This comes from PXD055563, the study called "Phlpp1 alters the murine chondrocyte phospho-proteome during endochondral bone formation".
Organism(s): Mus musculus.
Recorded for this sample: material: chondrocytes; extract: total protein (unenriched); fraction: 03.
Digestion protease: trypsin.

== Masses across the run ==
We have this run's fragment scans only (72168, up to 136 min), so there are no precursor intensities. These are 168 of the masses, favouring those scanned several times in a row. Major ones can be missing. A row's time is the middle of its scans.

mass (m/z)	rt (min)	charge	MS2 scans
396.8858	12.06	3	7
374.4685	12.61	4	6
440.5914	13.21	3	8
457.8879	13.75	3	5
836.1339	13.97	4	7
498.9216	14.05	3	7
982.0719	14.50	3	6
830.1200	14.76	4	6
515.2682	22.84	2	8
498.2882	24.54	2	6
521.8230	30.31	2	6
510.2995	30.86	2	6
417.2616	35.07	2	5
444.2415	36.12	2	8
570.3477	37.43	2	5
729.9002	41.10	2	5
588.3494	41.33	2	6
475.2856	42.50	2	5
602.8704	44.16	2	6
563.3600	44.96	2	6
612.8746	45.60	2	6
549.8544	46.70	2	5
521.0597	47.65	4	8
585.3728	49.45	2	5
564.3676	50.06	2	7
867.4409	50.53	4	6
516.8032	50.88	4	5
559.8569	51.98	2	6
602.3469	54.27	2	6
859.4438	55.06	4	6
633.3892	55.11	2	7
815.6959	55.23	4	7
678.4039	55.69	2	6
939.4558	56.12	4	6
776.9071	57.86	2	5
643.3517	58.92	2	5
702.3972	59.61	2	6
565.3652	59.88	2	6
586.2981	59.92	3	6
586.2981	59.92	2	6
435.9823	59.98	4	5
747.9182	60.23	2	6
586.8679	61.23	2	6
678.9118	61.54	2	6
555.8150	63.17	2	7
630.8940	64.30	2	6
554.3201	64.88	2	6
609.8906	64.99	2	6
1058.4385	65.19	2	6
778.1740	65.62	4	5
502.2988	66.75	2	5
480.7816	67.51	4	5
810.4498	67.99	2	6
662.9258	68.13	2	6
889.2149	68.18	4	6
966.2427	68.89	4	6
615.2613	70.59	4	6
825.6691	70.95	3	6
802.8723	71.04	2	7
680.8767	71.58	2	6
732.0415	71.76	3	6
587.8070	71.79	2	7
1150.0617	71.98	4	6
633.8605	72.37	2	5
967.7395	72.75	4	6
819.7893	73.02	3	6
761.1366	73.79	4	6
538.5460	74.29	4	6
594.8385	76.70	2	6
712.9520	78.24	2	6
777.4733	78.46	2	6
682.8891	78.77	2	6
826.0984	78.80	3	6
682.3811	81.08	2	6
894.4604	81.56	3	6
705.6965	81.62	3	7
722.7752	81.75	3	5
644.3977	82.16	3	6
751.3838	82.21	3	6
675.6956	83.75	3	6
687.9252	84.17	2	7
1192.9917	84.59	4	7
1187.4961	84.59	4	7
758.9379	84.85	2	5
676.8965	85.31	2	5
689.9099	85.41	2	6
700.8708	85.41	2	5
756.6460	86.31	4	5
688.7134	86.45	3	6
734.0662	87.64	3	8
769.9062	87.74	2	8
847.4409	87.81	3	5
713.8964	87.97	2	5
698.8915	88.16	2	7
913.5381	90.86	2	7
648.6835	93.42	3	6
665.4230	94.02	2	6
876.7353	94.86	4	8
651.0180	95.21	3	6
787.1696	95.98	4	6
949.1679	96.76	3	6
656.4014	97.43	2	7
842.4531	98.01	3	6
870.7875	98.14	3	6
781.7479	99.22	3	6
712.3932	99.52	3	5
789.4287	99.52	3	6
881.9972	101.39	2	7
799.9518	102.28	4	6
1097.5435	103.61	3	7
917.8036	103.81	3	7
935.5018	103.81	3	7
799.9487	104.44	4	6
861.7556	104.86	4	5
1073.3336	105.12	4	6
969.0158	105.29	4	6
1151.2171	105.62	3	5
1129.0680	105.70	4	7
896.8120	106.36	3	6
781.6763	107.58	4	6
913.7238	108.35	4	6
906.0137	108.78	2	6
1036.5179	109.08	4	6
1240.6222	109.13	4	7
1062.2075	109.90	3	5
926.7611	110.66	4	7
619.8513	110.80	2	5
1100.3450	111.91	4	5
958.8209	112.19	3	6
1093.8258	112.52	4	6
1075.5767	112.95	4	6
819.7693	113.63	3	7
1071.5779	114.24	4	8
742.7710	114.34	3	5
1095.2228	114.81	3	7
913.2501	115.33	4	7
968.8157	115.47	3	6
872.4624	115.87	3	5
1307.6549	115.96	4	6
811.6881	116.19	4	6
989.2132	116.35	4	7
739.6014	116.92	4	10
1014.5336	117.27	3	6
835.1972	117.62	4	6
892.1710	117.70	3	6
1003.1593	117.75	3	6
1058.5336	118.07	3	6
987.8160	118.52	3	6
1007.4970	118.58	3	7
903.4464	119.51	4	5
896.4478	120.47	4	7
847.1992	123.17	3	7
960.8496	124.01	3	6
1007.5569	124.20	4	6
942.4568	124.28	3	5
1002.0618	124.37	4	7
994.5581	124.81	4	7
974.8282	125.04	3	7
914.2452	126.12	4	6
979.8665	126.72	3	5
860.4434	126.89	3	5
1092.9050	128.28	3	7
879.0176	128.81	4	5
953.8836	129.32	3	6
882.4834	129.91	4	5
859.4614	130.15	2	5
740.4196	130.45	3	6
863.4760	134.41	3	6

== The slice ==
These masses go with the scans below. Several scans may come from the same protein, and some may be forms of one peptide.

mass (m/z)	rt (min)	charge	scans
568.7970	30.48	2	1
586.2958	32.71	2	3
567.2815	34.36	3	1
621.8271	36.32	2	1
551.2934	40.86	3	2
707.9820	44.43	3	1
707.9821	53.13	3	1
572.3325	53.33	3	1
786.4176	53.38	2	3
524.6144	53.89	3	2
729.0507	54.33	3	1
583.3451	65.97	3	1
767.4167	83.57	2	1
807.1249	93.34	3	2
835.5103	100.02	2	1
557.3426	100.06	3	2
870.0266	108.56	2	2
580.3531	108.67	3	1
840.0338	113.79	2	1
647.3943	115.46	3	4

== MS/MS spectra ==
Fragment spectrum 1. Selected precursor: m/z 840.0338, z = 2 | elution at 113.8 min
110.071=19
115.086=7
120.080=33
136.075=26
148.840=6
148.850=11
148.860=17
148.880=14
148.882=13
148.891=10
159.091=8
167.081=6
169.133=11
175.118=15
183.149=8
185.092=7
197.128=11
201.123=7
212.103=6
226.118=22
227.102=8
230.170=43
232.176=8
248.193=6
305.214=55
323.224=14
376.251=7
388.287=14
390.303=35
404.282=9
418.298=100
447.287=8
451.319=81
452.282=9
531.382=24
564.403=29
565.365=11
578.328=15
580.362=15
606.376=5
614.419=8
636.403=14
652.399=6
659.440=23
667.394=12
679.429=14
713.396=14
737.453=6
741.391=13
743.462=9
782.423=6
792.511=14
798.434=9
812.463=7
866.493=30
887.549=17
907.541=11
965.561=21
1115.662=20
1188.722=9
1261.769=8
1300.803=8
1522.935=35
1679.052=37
Ions assigned:
| m/z | ion |
|---|---|
| 451.32 | y1 +K(tmtpro) |
| 564.40 | y2 +L |
| 679.43 | y3 +D |
| 792.51 | y4 +L |
| 907.54 | y5 +D |
| 1261.77 | y8 +IQL |
| 418.30 | b1 +(tmtpro)-I |
| 531.38 | b2 +I |
| 659.44 | b3 +Q |
| 887.55 | b5 +LD |
| 1115.66 | b7 +LD |
| 390.30 | a1 |
| 1679.05 | parent |
| 305.21 | intact tag |
Peptide candidates: {"(tmtpro)-IIQLDLDLK(tmtpro)": "almost certain"}
Source protein: Xyloside xylosyltransferase 1 (Xxylt1, Q3U4G3)

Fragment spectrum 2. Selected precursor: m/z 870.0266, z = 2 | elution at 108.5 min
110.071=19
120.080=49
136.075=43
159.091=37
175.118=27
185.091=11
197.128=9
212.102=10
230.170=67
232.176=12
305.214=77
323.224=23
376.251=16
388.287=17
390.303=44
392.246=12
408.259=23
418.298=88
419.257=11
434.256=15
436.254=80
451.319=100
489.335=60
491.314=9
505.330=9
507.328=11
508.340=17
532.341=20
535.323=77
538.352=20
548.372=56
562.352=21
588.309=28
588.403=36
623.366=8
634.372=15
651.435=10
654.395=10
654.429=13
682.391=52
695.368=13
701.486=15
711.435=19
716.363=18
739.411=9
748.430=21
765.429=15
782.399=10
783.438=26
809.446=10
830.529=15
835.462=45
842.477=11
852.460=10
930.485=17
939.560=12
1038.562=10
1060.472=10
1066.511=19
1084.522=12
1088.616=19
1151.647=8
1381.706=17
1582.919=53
Ions assigned:
| m/z | ion |
|---|---|
| 451.32 | y1 +K(tmtpro) |
| 538.35 | y2 +S |
| 651.44 | y3 +L |
| 1038.56 | y6 +EEE |
| 1151.65 | y7 +L |
| 418.30 | b1 +(tmtpro)-I |
| 489.34 | b2 +A |
| 588.40 | b3 +V |
| 701.49 | b4 +L |
| 830.53 | b5 +E |
| 1088.62 | b7 +EE |
| 390.30 | a1 |
| 305.21 | intact tag |
Peptide candidates: {"(tmtpro)-IAVLEEELSK(tmtpro)": "almost certain"}
Source protein: Kinesin-like protein KIF11 (Kif11, Q6P9P6)

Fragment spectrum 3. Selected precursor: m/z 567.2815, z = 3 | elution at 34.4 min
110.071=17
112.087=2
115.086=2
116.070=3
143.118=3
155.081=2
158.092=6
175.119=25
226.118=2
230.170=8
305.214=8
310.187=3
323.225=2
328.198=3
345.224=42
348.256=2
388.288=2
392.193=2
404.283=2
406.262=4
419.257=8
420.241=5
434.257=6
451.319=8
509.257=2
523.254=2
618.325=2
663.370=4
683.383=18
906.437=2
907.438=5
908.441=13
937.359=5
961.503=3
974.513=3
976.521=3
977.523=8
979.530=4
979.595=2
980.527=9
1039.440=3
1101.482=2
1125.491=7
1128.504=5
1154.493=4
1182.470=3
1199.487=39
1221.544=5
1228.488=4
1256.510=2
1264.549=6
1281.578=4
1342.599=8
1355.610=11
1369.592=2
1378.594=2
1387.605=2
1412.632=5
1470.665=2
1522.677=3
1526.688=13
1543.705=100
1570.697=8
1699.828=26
Ions assigned:
| m/z | ion |
|---|---|
| 175.12 | y1 +R |
| 345.22 | y3 +GL |
| 1281.58 | y12 |
| 419.26 | b1 +(tmtpro)-N |
| 1355.61 | b10 |
| 1412.63 | b11 +G |
| 158.09 | y1-NH3 |
| 328.20 | y3-NH3 |
| 1039.44 | y10-NH3 |
| 1264.55 | y12-NH3 |
| 1699.83 | parent |
| 112.09 | imm R-NH3 |
| 305.21 | intact tag |
Peptide candidates: {"(tmtpro)-NPQNSSQSADGLR + a sodium ion in place of a proton (+21.982 Da) (site open)": "less likely"}
Source protein: Splicing factor U2AF 35 kDa subunit (U2af1, Q9D883), if the peptide is right

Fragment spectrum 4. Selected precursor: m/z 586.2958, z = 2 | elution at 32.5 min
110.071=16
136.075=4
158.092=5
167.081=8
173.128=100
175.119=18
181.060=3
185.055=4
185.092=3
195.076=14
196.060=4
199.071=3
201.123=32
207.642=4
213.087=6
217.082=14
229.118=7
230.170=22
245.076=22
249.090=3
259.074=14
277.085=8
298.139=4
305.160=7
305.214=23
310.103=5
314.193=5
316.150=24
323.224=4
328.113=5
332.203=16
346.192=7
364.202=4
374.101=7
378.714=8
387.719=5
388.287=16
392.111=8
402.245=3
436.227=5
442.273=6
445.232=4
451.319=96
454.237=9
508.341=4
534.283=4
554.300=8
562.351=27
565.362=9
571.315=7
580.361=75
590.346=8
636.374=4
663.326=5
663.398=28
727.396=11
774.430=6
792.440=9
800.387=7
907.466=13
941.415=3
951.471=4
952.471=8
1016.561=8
Ions assigned:
| m/z | ion |
|---|---|
| 451.32 | y1 +K(tmtpro) |
| 580.36 | y2 +E |
| 727.40 | y3 +M(ox) |
| 201.12 | b2 +SL |
| 316.15 | b3 +D |
| 562.35 | y2-H2O |
| 663.40 | y3-CH4SO |
| 792.44 | y4-CH4SO |
| 907.47 | y5-CH4SO |
| 298.14 | b3-H2O |
| 173.13 | a2 |
| 217.08 | internal DE-CO |
| 229.12 | internal LD |
| 245.08 | internal DE |
| 249.09 | internal EM(ox)-CO |
| 259.07 | internal EM(ox)-H2O |
| 277.09 | internal EM(ox) |
| 374.10 | internal DEM(ox)-H2O |
| 392.11 | internal DEM(ox) |
| 305.21 | intact tag |
Peptide candidates: {"SLDEM(ox)EK(tmtpro)": "almost certain"}
Source protein: Splicing factor, proline- and glutamine-rich (Sfpq, Q8VIJ6)

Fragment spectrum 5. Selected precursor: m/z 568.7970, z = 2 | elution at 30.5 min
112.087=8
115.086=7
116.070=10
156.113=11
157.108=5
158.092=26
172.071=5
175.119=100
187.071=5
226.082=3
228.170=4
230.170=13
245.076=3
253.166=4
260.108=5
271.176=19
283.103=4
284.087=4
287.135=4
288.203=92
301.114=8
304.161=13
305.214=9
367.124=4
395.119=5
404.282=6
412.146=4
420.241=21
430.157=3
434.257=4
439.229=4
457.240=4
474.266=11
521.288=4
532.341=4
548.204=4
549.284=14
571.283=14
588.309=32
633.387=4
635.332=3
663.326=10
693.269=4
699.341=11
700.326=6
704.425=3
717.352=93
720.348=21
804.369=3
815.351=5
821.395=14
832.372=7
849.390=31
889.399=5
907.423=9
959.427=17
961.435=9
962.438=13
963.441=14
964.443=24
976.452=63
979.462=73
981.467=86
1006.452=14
Ions assigned:
| m/z | ion |
|---|---|
| 175.12 | y1 +R |
| 288.20 | y2 +L |
| 474.27 | y4 +GE |
| 588.31 | y5 +N |
| 717.35 | y6 +E |
| 420.24 | b1 +(tmtpro)-D |
| 549.28 | b2 +E |
| 663.33 | b3 +N |
| 720.35 | b4 +G |
| 849.39 | b5 +E |
| 157.11 | y1-H2O |
| 158.09 | y1-NH3 |
| 271.18 | y2-NH3 |
| 457.24 | y4-NH3 |
| 571.28 | y5-NH3 |
| 699.34 | y6-H2O |
| 700.33 | y6-NH3 |
| 521.29 | a2 |
| 635.33 | a3 |
| 821.40 | a5 |
| 172.07 | internal NG |
| 187.07 | internal GE |
| 283.10 | internal ENG-H2O |
| 301.11 | internal ENG |
| 430.16 | internal ENGE |
| 112.09 | imm R-NH3 |
| 305.21 | intact tag |
Peptide candidates: {"(tmtpro)-DENGELR": "almost certain"}
Source protein: Protein phosphatase 1G (Ppm1g, Q61074)

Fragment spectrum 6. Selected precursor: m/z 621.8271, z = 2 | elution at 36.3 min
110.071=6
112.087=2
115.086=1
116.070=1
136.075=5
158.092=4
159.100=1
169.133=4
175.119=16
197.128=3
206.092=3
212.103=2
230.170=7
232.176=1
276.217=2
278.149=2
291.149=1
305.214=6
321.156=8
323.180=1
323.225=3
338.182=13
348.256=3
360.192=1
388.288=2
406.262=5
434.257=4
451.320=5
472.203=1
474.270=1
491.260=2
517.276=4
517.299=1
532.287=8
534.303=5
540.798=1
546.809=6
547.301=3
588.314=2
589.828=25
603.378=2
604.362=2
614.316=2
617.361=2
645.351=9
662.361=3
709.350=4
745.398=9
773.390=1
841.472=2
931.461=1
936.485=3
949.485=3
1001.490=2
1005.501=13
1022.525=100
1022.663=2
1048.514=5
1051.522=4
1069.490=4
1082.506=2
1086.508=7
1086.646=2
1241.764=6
Ions assigned:
| m/z | ion |
|---|---|
| 175.12 | y1 +R |
| 338.18 | y2 +Y |
| 534.30 | y4 +PV |
| 662.36 | y5 +Q |
| 434.26 | b1 +(tmtpro)-E |
| 709.35 | b3 +M(ox)Q |
| 158.09 | y1-NH3 |
| 321.16 | y2-NH3 |
| 517.28 | y4-NH3 |
| 745.40 | y6-CH4SO |
| 645.35 | b3-CH4SO |
| 841.47 | b5-CH4SO |
| 406.26 | a1 |
| 589.83 | parent-CH4SO^2+ |
| 360.19 | internal PVY |
| 112.09 | imm R-NH3 |
| 136.08 | imm Y |
| 305.21 | intact tag |
Peptide candidates: {"(tmtpro)-EM(ox)QPVYR": "almost certain"}
Source protein: Xyloside xylosyltransferase 1 (Xxylt1, Q3U4G3)

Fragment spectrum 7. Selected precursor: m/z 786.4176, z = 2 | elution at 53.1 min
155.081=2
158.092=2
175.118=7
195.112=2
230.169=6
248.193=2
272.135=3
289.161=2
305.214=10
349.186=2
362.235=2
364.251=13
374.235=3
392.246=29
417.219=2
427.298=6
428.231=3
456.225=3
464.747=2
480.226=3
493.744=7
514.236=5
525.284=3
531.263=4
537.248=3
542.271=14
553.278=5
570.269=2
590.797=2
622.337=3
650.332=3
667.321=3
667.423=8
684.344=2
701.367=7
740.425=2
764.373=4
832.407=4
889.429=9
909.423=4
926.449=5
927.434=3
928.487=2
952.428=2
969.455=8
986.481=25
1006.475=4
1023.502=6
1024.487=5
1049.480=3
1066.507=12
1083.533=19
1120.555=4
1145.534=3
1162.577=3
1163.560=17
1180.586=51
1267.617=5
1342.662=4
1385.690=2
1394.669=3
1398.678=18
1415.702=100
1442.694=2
Ions assigned:
| m/z | ion |
|---|---|
| 175.12 | y1 +R |
| 289.16 | y2 +N |
| 417.22 | y3 +Q |
| 531.26 | y4 +N |
| 701.37 | y6 +GL |
| 832.41 | y7 +M |
| 889.43 | y8 +G |
| 986.48 | y9 +P |
| 493.74 | y9^2+ |
| 1083.53 | y10 +P |
| 542.27 | y10^2+ |
| 1180.59 | y11 +P |
| 590.80 | y11^2+ |
| 392.25 | b1 +(tmtpro)-S |
| 740.43 | b5 |
| 928.49 | b7 +MG |
| 158.09 | y1-NH3 |
| 272.14 | y2-NH3 |
| 514.24 | y4-NH3 |
| 684.34 | y6-NH3 |
| 969.46 | y9-NH3 |
| 1066.51 | y10-NH3 |
| 1163.56 | y11-NH3 |
| 364.25 | a1 |
| 155.08 | internal PG |
| 195.11 | internal PP |
| 349.19 | internal PPPG |
| 456.23 | internal PGMGL |
| 480.23 | internal PPPGM |
| 537.25 | internal PPPGMG |
| 553.28 | internal PPGMGL |
| 570.27 | internal PGMGLN |
| 305.21 | intact tag |
Peptide candidates: {"(tmtpro)-SPPPGMGLNQNR": "almost certain"}
Source protein: Splicing factor, proline- and glutamine-rich (Sfpq, Q8VIJ6)

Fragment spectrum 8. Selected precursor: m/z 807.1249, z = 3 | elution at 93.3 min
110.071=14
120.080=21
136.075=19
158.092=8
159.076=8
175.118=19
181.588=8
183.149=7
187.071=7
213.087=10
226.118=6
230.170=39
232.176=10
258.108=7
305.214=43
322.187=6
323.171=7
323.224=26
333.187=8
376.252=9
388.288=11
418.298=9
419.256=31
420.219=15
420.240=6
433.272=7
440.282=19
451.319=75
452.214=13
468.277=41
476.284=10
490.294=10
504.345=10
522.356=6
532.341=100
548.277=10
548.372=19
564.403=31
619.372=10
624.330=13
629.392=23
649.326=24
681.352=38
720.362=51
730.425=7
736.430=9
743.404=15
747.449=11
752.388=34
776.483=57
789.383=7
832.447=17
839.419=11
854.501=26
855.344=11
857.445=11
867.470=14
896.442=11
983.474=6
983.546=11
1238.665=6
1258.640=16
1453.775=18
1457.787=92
Ions assigned:
| m/z | ion |
|---|---|
| 451.32 | y1 +K(tmtpro) |
| 564.40 | y2 +I |
| 776.48 | y4 +PD |
| 419.26 | b1 +(tmtpro)-N |
| 532.34 | b2 +L |
| 629.39 | b3 +P |
| 854.50 | b5 +PQ |
| 983.55 | b6 +E |
| 1258.64 | b8 +QM(ox) |
| 504.35 | a2 |
| 323.17 | internal PPQ |
| 452.21 | internal PPQE |
| 305.21 | intact tag |
Peptide candidates: {"(tmtpro)-NLPPQEQM(ox)ISALPDIK(tmtpro) at M+1": "almost certain"}
Source protein: Protein phosphatase 1G (Ppm1g, Q61074)

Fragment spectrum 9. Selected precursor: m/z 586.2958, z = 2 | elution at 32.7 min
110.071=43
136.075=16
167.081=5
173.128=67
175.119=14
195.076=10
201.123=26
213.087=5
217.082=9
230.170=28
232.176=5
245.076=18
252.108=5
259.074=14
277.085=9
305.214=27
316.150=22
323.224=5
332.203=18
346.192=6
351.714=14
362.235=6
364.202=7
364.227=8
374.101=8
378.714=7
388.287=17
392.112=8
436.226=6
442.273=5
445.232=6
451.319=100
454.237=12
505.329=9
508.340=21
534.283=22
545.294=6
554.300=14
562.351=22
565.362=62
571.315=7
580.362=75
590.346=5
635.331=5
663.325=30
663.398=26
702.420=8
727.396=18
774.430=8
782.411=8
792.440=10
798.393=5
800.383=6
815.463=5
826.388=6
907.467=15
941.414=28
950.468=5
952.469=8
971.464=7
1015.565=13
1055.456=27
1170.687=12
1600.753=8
Same precursor as scan 4 and at about the same time. The peaks in common include that scan's b2, b3, y1, y2 and y3.
Ions assigned:
| m/z | ion |
|---|---|
| 451.32 | y1 +K(tmtpro) |
| 580.36 | y2 +E |
| 727.40 | y3 +M(ox) |
| 971.46 | y5 +DE |
| 201.12 | b2 +SL |
| 316.15 | b3 +D |
| 562.35 | y2-H2O |
| 663.40 | y3-CH4SO |
| 792.44 | y4-CH4SO |
| 907.47 | y5-CH4SO |
| 173.13 | a2 |
| 374.10 | internal DEM(ox)-H2O |
| 392.11 | internal DEM(ox) |
| 305.21 | intact tag |
Peptide candidates: {"SLDEM(ox)EK(tmtpro)": "almost certain"}
Source protein: Splicing factor, proline- and glutamine-rich (Sfpq, Q8VIJ6)

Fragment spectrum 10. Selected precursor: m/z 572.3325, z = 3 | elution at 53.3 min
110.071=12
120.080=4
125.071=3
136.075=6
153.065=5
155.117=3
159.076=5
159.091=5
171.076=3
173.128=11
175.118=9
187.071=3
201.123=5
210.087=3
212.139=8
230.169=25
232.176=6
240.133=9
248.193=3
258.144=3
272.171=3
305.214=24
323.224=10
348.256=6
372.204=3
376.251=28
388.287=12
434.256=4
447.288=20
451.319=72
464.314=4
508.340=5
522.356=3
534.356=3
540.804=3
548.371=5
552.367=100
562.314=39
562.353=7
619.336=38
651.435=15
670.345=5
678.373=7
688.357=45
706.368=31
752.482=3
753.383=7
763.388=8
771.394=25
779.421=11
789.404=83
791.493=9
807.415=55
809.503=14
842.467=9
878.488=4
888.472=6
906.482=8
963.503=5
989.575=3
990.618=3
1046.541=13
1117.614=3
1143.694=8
Ions assigned:
| m/z | ion |
|---|---|
| 451.32 | y1 +K(tmtpro) |
| 552.37 | y2 +T |
| 651.44 | y3 +V |
| 752.48 | y4 +T |
| 809.50 | y5 +G |
| 376.25 | b1 +(tmtpro)-A |
| 447.29 | b2 +A |
| 562.31 | b3 +D |
| 619.34 | b4 +G |
| 706.37 | b5 +S |
| 807.42 | b6 +T |
| 906.48 | b7 +V |
| 963.50 | b8 +G |
| 534.36 | y2-H2O |
| 791.49 | y5-H2O |
| 688.36 | b5-H2O |
| 789.40 | b6-H2O |
| 888.47 | b7-H2O |
| 1046.54 | b9-H2O |
| 348.26 | a1 |
| 678.37 | a5 |
| 779.42 | a6 |
| 878.49 | a7 |
| 159.08 | internal GT |
| 173.13 | internal TV-CO |
| 187.07 | internal AD |
| 201.12 | internal TV |
| 240.13 | internal TVG-H2O |
| 258.14 | internal TVG |
| 305.21 | intact tag |
Peptide candidates: {"(tmtpro)-AADGSTVGTVTK(tmtpro)": "almost certain"}
Source protein: Smoothelin (Smtn, Q921U8)

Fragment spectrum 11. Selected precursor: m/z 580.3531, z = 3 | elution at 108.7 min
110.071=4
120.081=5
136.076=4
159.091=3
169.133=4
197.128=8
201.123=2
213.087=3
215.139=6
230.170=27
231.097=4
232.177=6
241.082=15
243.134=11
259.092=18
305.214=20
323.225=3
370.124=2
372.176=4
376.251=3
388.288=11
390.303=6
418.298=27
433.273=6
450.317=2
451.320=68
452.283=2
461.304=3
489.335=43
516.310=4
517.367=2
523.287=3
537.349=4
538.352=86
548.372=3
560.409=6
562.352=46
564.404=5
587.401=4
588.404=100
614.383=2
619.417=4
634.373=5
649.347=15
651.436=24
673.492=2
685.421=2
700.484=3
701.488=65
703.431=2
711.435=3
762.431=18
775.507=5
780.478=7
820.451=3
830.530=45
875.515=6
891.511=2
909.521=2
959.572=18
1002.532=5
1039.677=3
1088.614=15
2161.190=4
Same neutral mass as scan 2, at another charge and at about the same time. Recurring here: scan 2's b2, b3, b4, b5, b7, y1, y2 and y3.
Ions assigned:
| m/z | ion |
|---|---|
| 451.32 | y1 +K(tmtpro) |
| 538.35 | y2 +S |
| 651.44 | y3 +L |
| 780.48 | y4 +E |
| 909.52 | y5 +E |
| 418.30 | b1 +(tmtpro)-I |
| 489.34 | b2 +A |
| 588.40 | b3 +V |
| 701.49 | b4 +L |
| 830.53 | b5 +E |
| 959.57 | b6 +E |
| 1088.61 | b7 +E |
| 891.51 | y5-H2O |
| 390.30 | a1 |
| 560.41 | a3 |
| 673.49 | a4 |
| 201.12 | internal LS |
| 215.14 | internal LE-CO |
| 231.10 | internal EE-CO |
| 241.08 | internal EE-H2O |
| 243.13 | internal LE |
| 259.09 | internal EE |
| 372.18 | internal LEE |
| 305.21 | intact tag |
Peptide candidates: {"(tmtpro)-IAVLEEELSK(tmtpro)": "almost certain"}
Source protein: Kinesin-like protein KIF11 (Kif11, Q6P9P6)

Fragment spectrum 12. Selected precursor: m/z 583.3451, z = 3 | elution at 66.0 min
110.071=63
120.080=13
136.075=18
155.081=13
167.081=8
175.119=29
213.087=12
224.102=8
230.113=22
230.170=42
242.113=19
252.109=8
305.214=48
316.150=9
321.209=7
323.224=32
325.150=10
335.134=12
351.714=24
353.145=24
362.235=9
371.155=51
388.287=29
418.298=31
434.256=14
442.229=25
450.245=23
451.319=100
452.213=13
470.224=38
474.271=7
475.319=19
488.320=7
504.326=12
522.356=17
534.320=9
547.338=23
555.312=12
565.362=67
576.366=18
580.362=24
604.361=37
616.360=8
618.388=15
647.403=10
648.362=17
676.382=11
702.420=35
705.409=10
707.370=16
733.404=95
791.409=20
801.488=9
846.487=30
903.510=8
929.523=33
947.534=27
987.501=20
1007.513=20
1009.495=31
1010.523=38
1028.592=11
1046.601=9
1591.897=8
Ions assigned:
| m/z | ion |
|---|---|
| 451.32 | y1 +K(tmtpro) |
| 565.36 | y2 +N |
| 702.42 | y3 +H |
| 351.71 | y3^2+ |
| 801.49 | y4 +V |
| 362.24 | b1 +(tmtpro)-G |
| 475.32 | b2 +L |
| 604.36 | b3 +E |
| 733.40 | b4 +E |
| 846.49 | b5 +I |
| 947.53 | b6 +T |
| 1046.60 | b7 +V |
| 929.52 | b6-H2O |
| 1028.59 | b7-H2O |
| 576.37 | a3 |
| 705.41 | a4 |
| 110.07 | imm H |
| 305.21 | intact tag |
Peptide candidates: {"(tmtpro)-GLEEITVHNK(tmtpro)": "almost certain"}
Source protein: Kinesin-like protein KIF11 (Kif11, Q6P9P6)

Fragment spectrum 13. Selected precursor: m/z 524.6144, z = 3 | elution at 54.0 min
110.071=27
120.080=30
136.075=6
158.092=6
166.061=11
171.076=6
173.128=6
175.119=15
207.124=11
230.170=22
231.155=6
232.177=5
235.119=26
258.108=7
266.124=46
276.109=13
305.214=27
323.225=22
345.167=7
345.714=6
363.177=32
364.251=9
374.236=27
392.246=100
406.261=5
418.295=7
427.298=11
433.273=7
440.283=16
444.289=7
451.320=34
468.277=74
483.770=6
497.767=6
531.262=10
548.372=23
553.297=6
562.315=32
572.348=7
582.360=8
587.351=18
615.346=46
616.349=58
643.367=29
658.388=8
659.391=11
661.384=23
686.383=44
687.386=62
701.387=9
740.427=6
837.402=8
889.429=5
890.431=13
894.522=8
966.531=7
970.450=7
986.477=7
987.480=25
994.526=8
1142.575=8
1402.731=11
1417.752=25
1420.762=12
The same neutral mass as scan 7, in a different charge state. The peaks in common include that scan's b1, b5, y1, y4, y8 and y9.
Ions assigned:
| m/z | ion |
|---|---|
| 175.12 | y1 +R |
| 531.26 | y4 +NQN |
| 889.43 | y8 |
| 986.48 | y9 +P |
| 392.25 | b1 +(tmtpro)-S |
| 740.43 | b5 |
| 158.09 | y1-NH3 |
| 364.25 | a1 |
| 305.21 | intact tag |
Peptide candidates: {"(tmtpro)-SPPPGMGLNQNR": "highly likely"}
Source protein: Splicing factor, proline- and glutamine-rich (Sfpq, Q8VIJ6)

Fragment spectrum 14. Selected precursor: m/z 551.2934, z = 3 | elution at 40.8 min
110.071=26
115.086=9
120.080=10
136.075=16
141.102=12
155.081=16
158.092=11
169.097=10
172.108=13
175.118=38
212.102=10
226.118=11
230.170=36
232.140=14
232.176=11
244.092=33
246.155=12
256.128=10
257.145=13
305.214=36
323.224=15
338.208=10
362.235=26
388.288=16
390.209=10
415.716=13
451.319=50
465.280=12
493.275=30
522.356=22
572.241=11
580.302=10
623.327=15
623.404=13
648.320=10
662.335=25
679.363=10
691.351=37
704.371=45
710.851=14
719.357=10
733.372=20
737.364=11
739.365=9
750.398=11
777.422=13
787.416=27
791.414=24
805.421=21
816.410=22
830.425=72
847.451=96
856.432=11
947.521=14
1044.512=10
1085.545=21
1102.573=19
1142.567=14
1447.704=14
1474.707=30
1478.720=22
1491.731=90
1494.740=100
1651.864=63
Ions assigned:
| m/z | ion |
|---|---|
| 175.12 | y1 +R |
| 232.14 | y2 +G |
| 679.36 | y6 |
| 750.40 | y7 +A |
| 847.45 | y8 +P |
| 1102.57 | y11 +PGT |
| 580.30 | y12^2+ +G |
| 362.24 | b1 +(tmtpro)-G |
| 493.28 | b2 +M |
| 704.37 | b5 +GPG |
| 805.42 | b6 +T |
| 158.09 | y1-NH3 |
| 662.34 | y6-NH3 |
| 733.37 | y7-NH3 |
| 830.43 | y8-NH3 |
| 415.72 | y8-NH3^2+ |
| 1085.55 | y11-NH3 |
| 1142.57 | y12-NH3 |
| 465.28 | a2 |
| 777.42 | a6 |
| 1651.86 | parent |
| 212.10 | internal GPG |
| 226.12 | internal PAG |
| 256.13 | internal PGT |
| 136.08 | imm Y |
| 305.21 | intact tag |
Peptide candidates: {"(tmtpro)-GMGPGTPAGYGR(me)GR": "more likely than not"}
Source protein: Splicing factor, proline- and glutamine-rich (Sfpq, Q8VIJ6), if the peptide is right

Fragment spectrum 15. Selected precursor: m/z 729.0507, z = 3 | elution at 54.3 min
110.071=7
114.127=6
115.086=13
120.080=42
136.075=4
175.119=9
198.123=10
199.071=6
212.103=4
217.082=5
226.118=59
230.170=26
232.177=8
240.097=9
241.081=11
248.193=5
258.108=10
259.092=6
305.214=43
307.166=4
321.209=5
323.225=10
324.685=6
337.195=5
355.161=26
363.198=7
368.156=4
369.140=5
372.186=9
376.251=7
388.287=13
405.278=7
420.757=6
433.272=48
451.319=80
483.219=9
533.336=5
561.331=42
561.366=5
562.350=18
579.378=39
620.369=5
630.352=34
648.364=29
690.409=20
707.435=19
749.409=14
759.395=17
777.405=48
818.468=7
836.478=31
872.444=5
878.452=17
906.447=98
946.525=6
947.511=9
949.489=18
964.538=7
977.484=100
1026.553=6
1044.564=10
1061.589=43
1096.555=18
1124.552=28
Ions assigned:
| m/z | ion |
|---|---|
| 451.32 | y1 +K(tmtpro) |
| 579.38 | y2 +Q |
| 707.44 | y3 +Q |
| 836.48 | y4 +E |
| 964.54 | y5 +Q |
| 1061.59 | y6 +P |
| 433.27 | b1 +(tmtpro)-Q |
| 561.33 | b2 +Q |
| 648.36 | b3 +S |
| 777.41 | b4 +E |
| 906.45 | b5 +E |
| 977.48 | b6 +A |
| 1124.55 | b7 +F |
| 561.37 | y2-H2O |
| 562.35 | y2-NH3 |
| 690.41 | y3-NH3 |
| 818.47 | y4-H2O |
| 946.53 | y5-H2O |
| 947.51 | y5-NH3 |
| 1044.56 | y6-NH3 |
| 630.35 | b3-H2O |
| 759.40 | b4-H2O |
| 405.28 | a1 |
| 533.34 | a2 |
| 620.37 | a3 |
| 749.41 | a4 |
| 878.45 | a5 |
| 949.49 | a6 |
| 1096.56 | a7 |
| 198.12 | internal PQ-CO |
| 199.07 | internal SE-H2O |
| 217.08 | internal SE |
| 226.12 | internal PQ |
| 240.10 | internal QE-H2O |
| 241.08 | internal EE-H2O |
| 258.11 | internal QE |
| 259.09 | internal EE |
| 355.16 | internal PQE |
| 483.22 | internal PQEQ |
| 120.08 | imm F |
| 305.21 | intact tag |
Peptide candidates: {"(tmtpro)-QQSEEAFPQEQQK(tmtpro)": "almost certain"}
Source protein: D-glucuronyl C5-epimerase (Glce, Q9EPS3)

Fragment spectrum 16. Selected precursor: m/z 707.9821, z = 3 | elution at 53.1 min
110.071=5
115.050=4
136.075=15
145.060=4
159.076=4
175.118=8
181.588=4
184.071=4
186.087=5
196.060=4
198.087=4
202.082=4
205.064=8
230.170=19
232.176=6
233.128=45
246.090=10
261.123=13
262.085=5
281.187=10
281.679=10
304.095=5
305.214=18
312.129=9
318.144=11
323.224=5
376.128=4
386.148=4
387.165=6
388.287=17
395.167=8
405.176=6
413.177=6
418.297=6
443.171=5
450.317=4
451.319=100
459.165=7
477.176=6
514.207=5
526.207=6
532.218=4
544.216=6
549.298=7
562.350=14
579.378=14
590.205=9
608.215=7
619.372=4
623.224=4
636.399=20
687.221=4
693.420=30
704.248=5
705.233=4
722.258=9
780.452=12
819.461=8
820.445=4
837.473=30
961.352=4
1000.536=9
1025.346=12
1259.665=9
Ions assigned:
| m/z | ion |
|---|---|
| 451.32 | y1 +K(tmtpro) |
| 579.38 | y2 +Q |
| 636.40 | y3 +G |
| 693.42 | y4 +G |
| 780.45 | y5 +S |
| 837.47 | y6 +G |
| 1000.54 | y7 +Y |
| 549.30 | y8^2+ +P |
| 205.06 | b2 +M(ox)G |
| 262.09 | b3 +G |
| 376.13 | b5 +GG |
| 477.18 | b6 +T |
| 608.22 | b7 +M |
| 722.26 | b8 +N |
| 1025.35 | b11 +MGD |
| 562.35 | y2-NH3 |
| 281.68 | y2-NH3^2+ |
| 619.37 | y3-NH3 |
| 819.46 | y6-H2O |
| 820.45 | y6-NH3 |
| 198.09 | b3-CH4SO |
| 312.13 | b5-CH4SO |
| 413.18 | b6-CH4SO |
| 459.17 | b6-H2O |
| 544.22 | b7-CH4SO |
| 590.21 | b7-H2O |
| 704.25 | b8-H2O |
| 705.23 | b8-NH3 |
| 961.35 | b11-CH4SO |
| 115.05 | internal GG |
| 145.06 | internal GS |
| 159.08 | internal GT |
| 184.07 | internal GSG-H2O |
| 186.09 | internal GQ |
| 202.08 | internal GSG |
| 233.13 | internal PY-CO |
| 246.09 | internal MN |
| 261.12 | internal PY |
| 304.10 | internal MGD |
| 318.14 | internal PYG |
| 405.18 | internal PYGS |
| 136.08 | imm Y |
| 305.21 | intact tag |
Peptide candidates: {"M(ox)GGGGTMNMGDPYGSGGQK(tmtpro)": "almost certain"}
Source protein: Splicing factor, proline- and glutamine-rich (Sfpq, Q8VIJ6)

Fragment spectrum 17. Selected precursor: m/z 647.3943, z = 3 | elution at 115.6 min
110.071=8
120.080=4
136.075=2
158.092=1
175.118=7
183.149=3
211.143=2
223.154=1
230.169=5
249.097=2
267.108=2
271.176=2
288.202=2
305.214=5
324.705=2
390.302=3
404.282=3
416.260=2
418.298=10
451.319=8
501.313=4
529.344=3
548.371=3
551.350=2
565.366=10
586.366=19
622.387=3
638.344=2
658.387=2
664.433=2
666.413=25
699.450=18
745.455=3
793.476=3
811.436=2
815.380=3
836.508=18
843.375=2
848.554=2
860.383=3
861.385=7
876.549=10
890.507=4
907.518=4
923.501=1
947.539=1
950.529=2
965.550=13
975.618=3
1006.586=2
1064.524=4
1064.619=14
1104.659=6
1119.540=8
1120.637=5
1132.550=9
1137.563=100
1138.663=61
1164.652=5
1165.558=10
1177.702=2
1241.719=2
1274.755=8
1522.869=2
Ions assigned:
| m/z | ion |
|---|---|
| 175.12 | y1 +R |
| 288.20 | y2 +I |
| 416.26 | y3 +Q |
| 529.34 | y4 +L |
| 586.37 | y5 +G |
| 699.45 | y6 +L |
| 836.51 | y7 +H |
| 965.55 | y8 +E |
| 1064.62 | y9 +V |
| 1177.70 | y10 +I |
| 1274.76 | y11 +P |
| 1522.87 | y13 +FT |
| 418.30 | b1 +(tmtpro)-I |
| 565.37 | b2 +F |
| 666.41 | b3 +T |
| 876.55 | b5 +PI |
| 975.62 | b6 +V |
| 1104.66 | b7 +E |
| 1241.72 | b8 +H |
| 158.09 | y1-NH3 |
| 271.18 | y2-NH3 |
| 947.54 | y8-H2O |
| 745.46 | b4-H2O |
| 390.30 | a1 |
| 848.55 | a5 |
| 183.15 | internal PI-CO |
| 211.14 | internal PI |
| 249.10 | internal EH-H2O |
| 267.11 | internal EH |
| 110.07 | imm H |
| 120.08 | imm F |
| 305.21 | intact tag |
Peptide candidates: {"(tmtpro)-IFTPIVEHLGLQIR": "almost certain"}
Source protein: RNA-binding protein PNO1 (Pno1, Q9CPS7)

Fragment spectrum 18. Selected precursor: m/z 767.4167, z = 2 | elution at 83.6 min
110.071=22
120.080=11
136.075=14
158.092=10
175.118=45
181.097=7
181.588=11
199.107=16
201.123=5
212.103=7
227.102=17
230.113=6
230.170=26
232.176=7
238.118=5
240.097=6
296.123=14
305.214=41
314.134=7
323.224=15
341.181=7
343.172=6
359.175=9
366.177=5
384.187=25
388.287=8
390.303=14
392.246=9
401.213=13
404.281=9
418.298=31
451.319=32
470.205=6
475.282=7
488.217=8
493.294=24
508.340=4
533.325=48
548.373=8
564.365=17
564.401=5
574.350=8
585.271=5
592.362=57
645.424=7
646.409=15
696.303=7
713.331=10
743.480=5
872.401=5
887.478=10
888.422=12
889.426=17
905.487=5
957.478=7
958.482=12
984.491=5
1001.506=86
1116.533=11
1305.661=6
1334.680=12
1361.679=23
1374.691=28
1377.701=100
Ions assigned:
| m/z | ion |
|---|---|
| 175.12 | y1 +R |
| 401.21 | y3 +PE |
| 888.42 | y8 |
| 1001.51 | y9 +I |
| 1116.53 | y10 +D |
| 418.30 | b1 +(tmtpro)-L |
| 533.33 | b2 +D |
| 646.41 | b3 +I |
| 158.09 | y1-NH3 |
| 384.19 | y3-NH3 |
| 390.30 | a1 |
| 488.22 | internal PTGMT |
| 585.27 | internal PTGMTP |
| 305.21 | intact tag |
Peptide candidates: {"(tmtpro)-LDIPTGMTPER": "almost certain"}
Source protein: Kinesin-like protein KIF11 (Kif11, Q6P9P6)

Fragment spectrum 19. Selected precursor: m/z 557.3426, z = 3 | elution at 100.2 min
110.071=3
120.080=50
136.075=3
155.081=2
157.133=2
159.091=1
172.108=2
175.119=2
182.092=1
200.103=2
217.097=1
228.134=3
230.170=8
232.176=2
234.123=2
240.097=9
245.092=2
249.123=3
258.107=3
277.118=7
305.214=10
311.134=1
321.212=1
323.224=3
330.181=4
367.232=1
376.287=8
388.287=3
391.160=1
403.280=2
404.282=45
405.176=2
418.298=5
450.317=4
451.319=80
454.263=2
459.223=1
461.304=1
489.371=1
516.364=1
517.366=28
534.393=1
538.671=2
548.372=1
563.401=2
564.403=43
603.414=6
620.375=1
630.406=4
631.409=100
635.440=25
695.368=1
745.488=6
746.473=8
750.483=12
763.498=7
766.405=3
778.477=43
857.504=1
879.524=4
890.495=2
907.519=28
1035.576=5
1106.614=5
Ions assigned:
| m/z | ion |
|---|---|
| 451.32 | y1 +K(tmtpro) |
| 564.40 | y2 +I |
| 635.44 | y3 +A |
| 763.50 | y4 +Q |
| 404.28 | b1 +(tmtpro)-V |
| 517.37 | b2 +L |
| 631.41 | b3 +N |
| 778.48 | b4 +F |
| 907.52 | b5 +E |
| 1035.58 | b6 +Q |
| 1106.61 | b7 +A |
| 745.49 | y4-H2O |
| 746.47 | y4-NH3 |
| 890.50 | b5-NH3 |
| 376.29 | a1 |
| 489.37 | a2 |
| 603.41 | a3 |
| 750.48 | a4 |
| 879.52 | a5 |
| 172.11 | internal QA-CO |
| 200.10 | internal QA |
| 228.13 | internal LN |
| 240.10 | internal EQ-H2O |
| 249.12 | internal FE-CO |
| 258.11 | internal EQ |
| 277.12 | internal FE |
| 391.16 | internal NFE |
| 405.18 | internal FEQ |
| 120.08 | imm F |
| 305.21 | intact tag |
Peptide candidates: {"(tmtpro)-VLNFEQAIK(tmtpro)": "almost certain"}
Source protein: N-alpha-acetyltransferase 35, NatC auxiliary subunit (Naa35, Q6PHQ8)

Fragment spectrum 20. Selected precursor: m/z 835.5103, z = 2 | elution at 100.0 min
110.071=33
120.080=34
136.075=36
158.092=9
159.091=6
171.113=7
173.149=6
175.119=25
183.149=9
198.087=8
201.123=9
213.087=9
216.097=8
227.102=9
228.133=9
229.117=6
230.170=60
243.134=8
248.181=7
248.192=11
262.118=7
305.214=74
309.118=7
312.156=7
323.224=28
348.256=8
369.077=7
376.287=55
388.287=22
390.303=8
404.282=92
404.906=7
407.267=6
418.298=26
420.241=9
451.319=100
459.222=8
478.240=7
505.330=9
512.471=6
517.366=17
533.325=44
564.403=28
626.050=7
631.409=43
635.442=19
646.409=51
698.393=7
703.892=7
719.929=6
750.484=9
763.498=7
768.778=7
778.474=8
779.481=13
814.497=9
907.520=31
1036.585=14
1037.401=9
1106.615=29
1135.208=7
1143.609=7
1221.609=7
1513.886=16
The same neutral mass as scan 19, in a different charge state and at about the same time. Recurring here: that scan's b3, b4, b5, b7, y1, y2, y3 and y4.
Ions assigned:
| m/z | ion |
|---|---|
| 451.32 | y1 +K(tmtpro) |
| 564.40 | y2 +I |
| 635.44 | y3 +A |
| 763.50 | y4 +Q |
| 404.28 | b1 +(tmtpro)-V |
| 517.37 | b2 +L |
| 631.41 | b3 +N |
| 778.47 | b4 +F |
| 907.52 | b5 +E |
| 1106.62 | b7 +QA |
| 376.29 | a1 |
| 750.48 | a4 |
| 120.08 | imm F |
| 305.21 | intact tag |
Peptide candidates: {"(tmtpro)-VLNFEQAIK(tmtpro)": "almost certain"}
Source protein: N-alpha-acetyltransferase 35, NatC auxiliary subunit (Naa35, Q6PHQ8)

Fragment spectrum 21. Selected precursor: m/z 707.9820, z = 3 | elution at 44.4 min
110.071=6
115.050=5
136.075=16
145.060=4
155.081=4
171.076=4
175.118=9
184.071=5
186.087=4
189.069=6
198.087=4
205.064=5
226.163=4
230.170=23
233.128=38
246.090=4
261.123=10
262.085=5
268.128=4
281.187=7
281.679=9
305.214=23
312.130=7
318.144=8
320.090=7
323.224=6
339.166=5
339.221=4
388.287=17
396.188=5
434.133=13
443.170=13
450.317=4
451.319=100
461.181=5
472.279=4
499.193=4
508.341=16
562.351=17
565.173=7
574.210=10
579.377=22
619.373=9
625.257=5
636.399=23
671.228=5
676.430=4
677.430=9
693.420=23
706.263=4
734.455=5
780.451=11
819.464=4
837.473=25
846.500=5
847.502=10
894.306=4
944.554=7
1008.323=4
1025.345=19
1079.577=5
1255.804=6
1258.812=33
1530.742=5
Same precursor as scan 16, but 9 min earlier. A modification may sit on another residue here, which would move the fragments between the two sites. The peaks in common include that scan's b11, y1, y2, y3, y4, y5 and y6.
Ions assigned:
| m/z | ion |
|---|---|
| 451.32 | y1 +K(tmtpro) |
| 226.16 | y1^2+ |
| 579.38 | y2 +Q |
| 636.40 | y3 +G |
| 693.42 | y4 +G |
| 780.45 | y5 +S |
| 837.47 | y6 +G |
| 189.07 | b2 +MG |
| 246.09 | b3 +G |
| 461.18 | b6 +GGT |
| 706.26 | b8 +MN |
| 1025.35 | b11 +M(ox)GD |
| 562.35 | y2-NH3 |
| 281.68 | y2-NH3^2+ |
| 619.37 | y3-NH3 |
| 819.46 | y6-H2O |
| 1079.58 | y8-H2O |
| 443.17 | b6-H2O |
| 574.21 | b7-H2O |
| 1008.32 | b11-NH3 |
| 115.05 | internal GG |
| 145.06 | internal GS |
| 186.09 | internal GQ |
| 205.06 | internal M(ox)G |
| 233.13 | internal PY-CO |
| 261.12 | internal PY |
| 262.09 | internal NM(ox) |
| 318.14 | internal PYG |
| 320.09 | internal M(ox)GD |
| 434.13 | internal NM(ox)GD |
| 136.08 | imm Y |
| 305.21 | intact tag |
Peptide candidates: {"MGGGGTMNM(ox)GDPYGSGGQK(tmtpro)": "almost certain"}
Source protein: Splicing factor, proline- and glutamine-rich (Sfpq, Q8VIJ6)

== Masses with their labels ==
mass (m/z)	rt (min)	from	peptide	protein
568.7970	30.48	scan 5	(tmtpro)-DENGELR	Ppm1g
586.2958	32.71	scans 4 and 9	SLDEM(ox)EK(tmtpro)	Sfpq
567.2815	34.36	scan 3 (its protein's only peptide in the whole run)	(tmtpro)-NPQNSSQSADGLR plus a sodium ion in place of a proton (+21.982 Da), site not determined (only a guess)	U2af1, if the peptide is right (rests on one peptide)
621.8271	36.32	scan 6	(tmtpro)-EM(ox)QPVYR	Xxylt1
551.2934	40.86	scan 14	(tmtpro)-GMGPGTPAGYGR(me)GR (uncertain)	Sfpq, if the peptide is right
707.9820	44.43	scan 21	MGGGGTMNM(ox)GDPYGSGGQK(tmtpro)	Sfpq
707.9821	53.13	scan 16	M(ox)GGGGTMNMGDPYGSGGQK(tmtpro)	Sfpq
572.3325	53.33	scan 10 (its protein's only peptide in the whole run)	(tmtpro)-AADGSTVGTVTK(tmtpro)	Smtn (rests on one peptide)
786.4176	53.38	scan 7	(tmtpro)-SPPPGMGLNQNR	Sfpq
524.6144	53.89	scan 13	(tmtpro)-SPPPGMGLNQNR	Sfpq
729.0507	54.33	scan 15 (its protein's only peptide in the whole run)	(tmtpro)-QQSEEAFPQEQQK(tmtpro)	Glce (rests on one peptide)
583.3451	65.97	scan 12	(tmtpro)-GLEEITVHNK(tmtpro)	Kif11
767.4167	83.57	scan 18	(tmtpro)-LDIPTGMTPER	Kif11
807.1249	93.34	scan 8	(tmtpro)-NLPPQEQM(ox)ISALPDIK(tmtpro) at M+1	Ppm1g
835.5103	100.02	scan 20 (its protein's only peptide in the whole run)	(tmtpro)-VLNFEQAIK(tmtpro)	Naa35 (rests on one peptide)
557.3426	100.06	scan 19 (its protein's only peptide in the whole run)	(tmtpro)-VLNFEQAIK(tmtpro)	Naa35 (rests on one peptide)
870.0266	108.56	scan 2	(tmtpro)-IAVLEEELSK(tmtpro)	Kif11
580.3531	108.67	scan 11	(tmtpro)-IAVLEEELSK(tmtpro)	Kif11
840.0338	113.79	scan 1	(tmtpro)-IIQLDLDLK(tmtpro)	Xxylt1
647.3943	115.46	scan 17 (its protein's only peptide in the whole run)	(tmtpro)-IFTPIVEHLGLQIR	Pno1 (rests on one peptide)

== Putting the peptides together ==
- Scans 1 and 6: 2 peptides of Xyloside xylosyltransferase 1 (Xxylt1, Q3U4G3). These scans cover residues 221-229 and 255-261 of its 392 residues.
- Scans 2, 11, 12 and 18: 3 peptides of Kinesin-like protein KIF11 (Kif11, Q6P9P6). These scans cover residues 197-206, 425-434 and 918-928 of its 1052 residues.
- Scans 4, 7, 9, 13, 16 and 21: 3 peptides of Splicing factor, proline- and glutamine-rich (Sfpq, Q8VIJ6). These scans cover residues 33-44, 488-494 and 604-622 of its 699 residues. Scan 14 may belong here too.
- Scans 5 and 8: 2 peptides of Protein phosphatase 1G (Ppm1g, Q61074). These scans cover residues 407-422 and 461-467 of its 542 residues.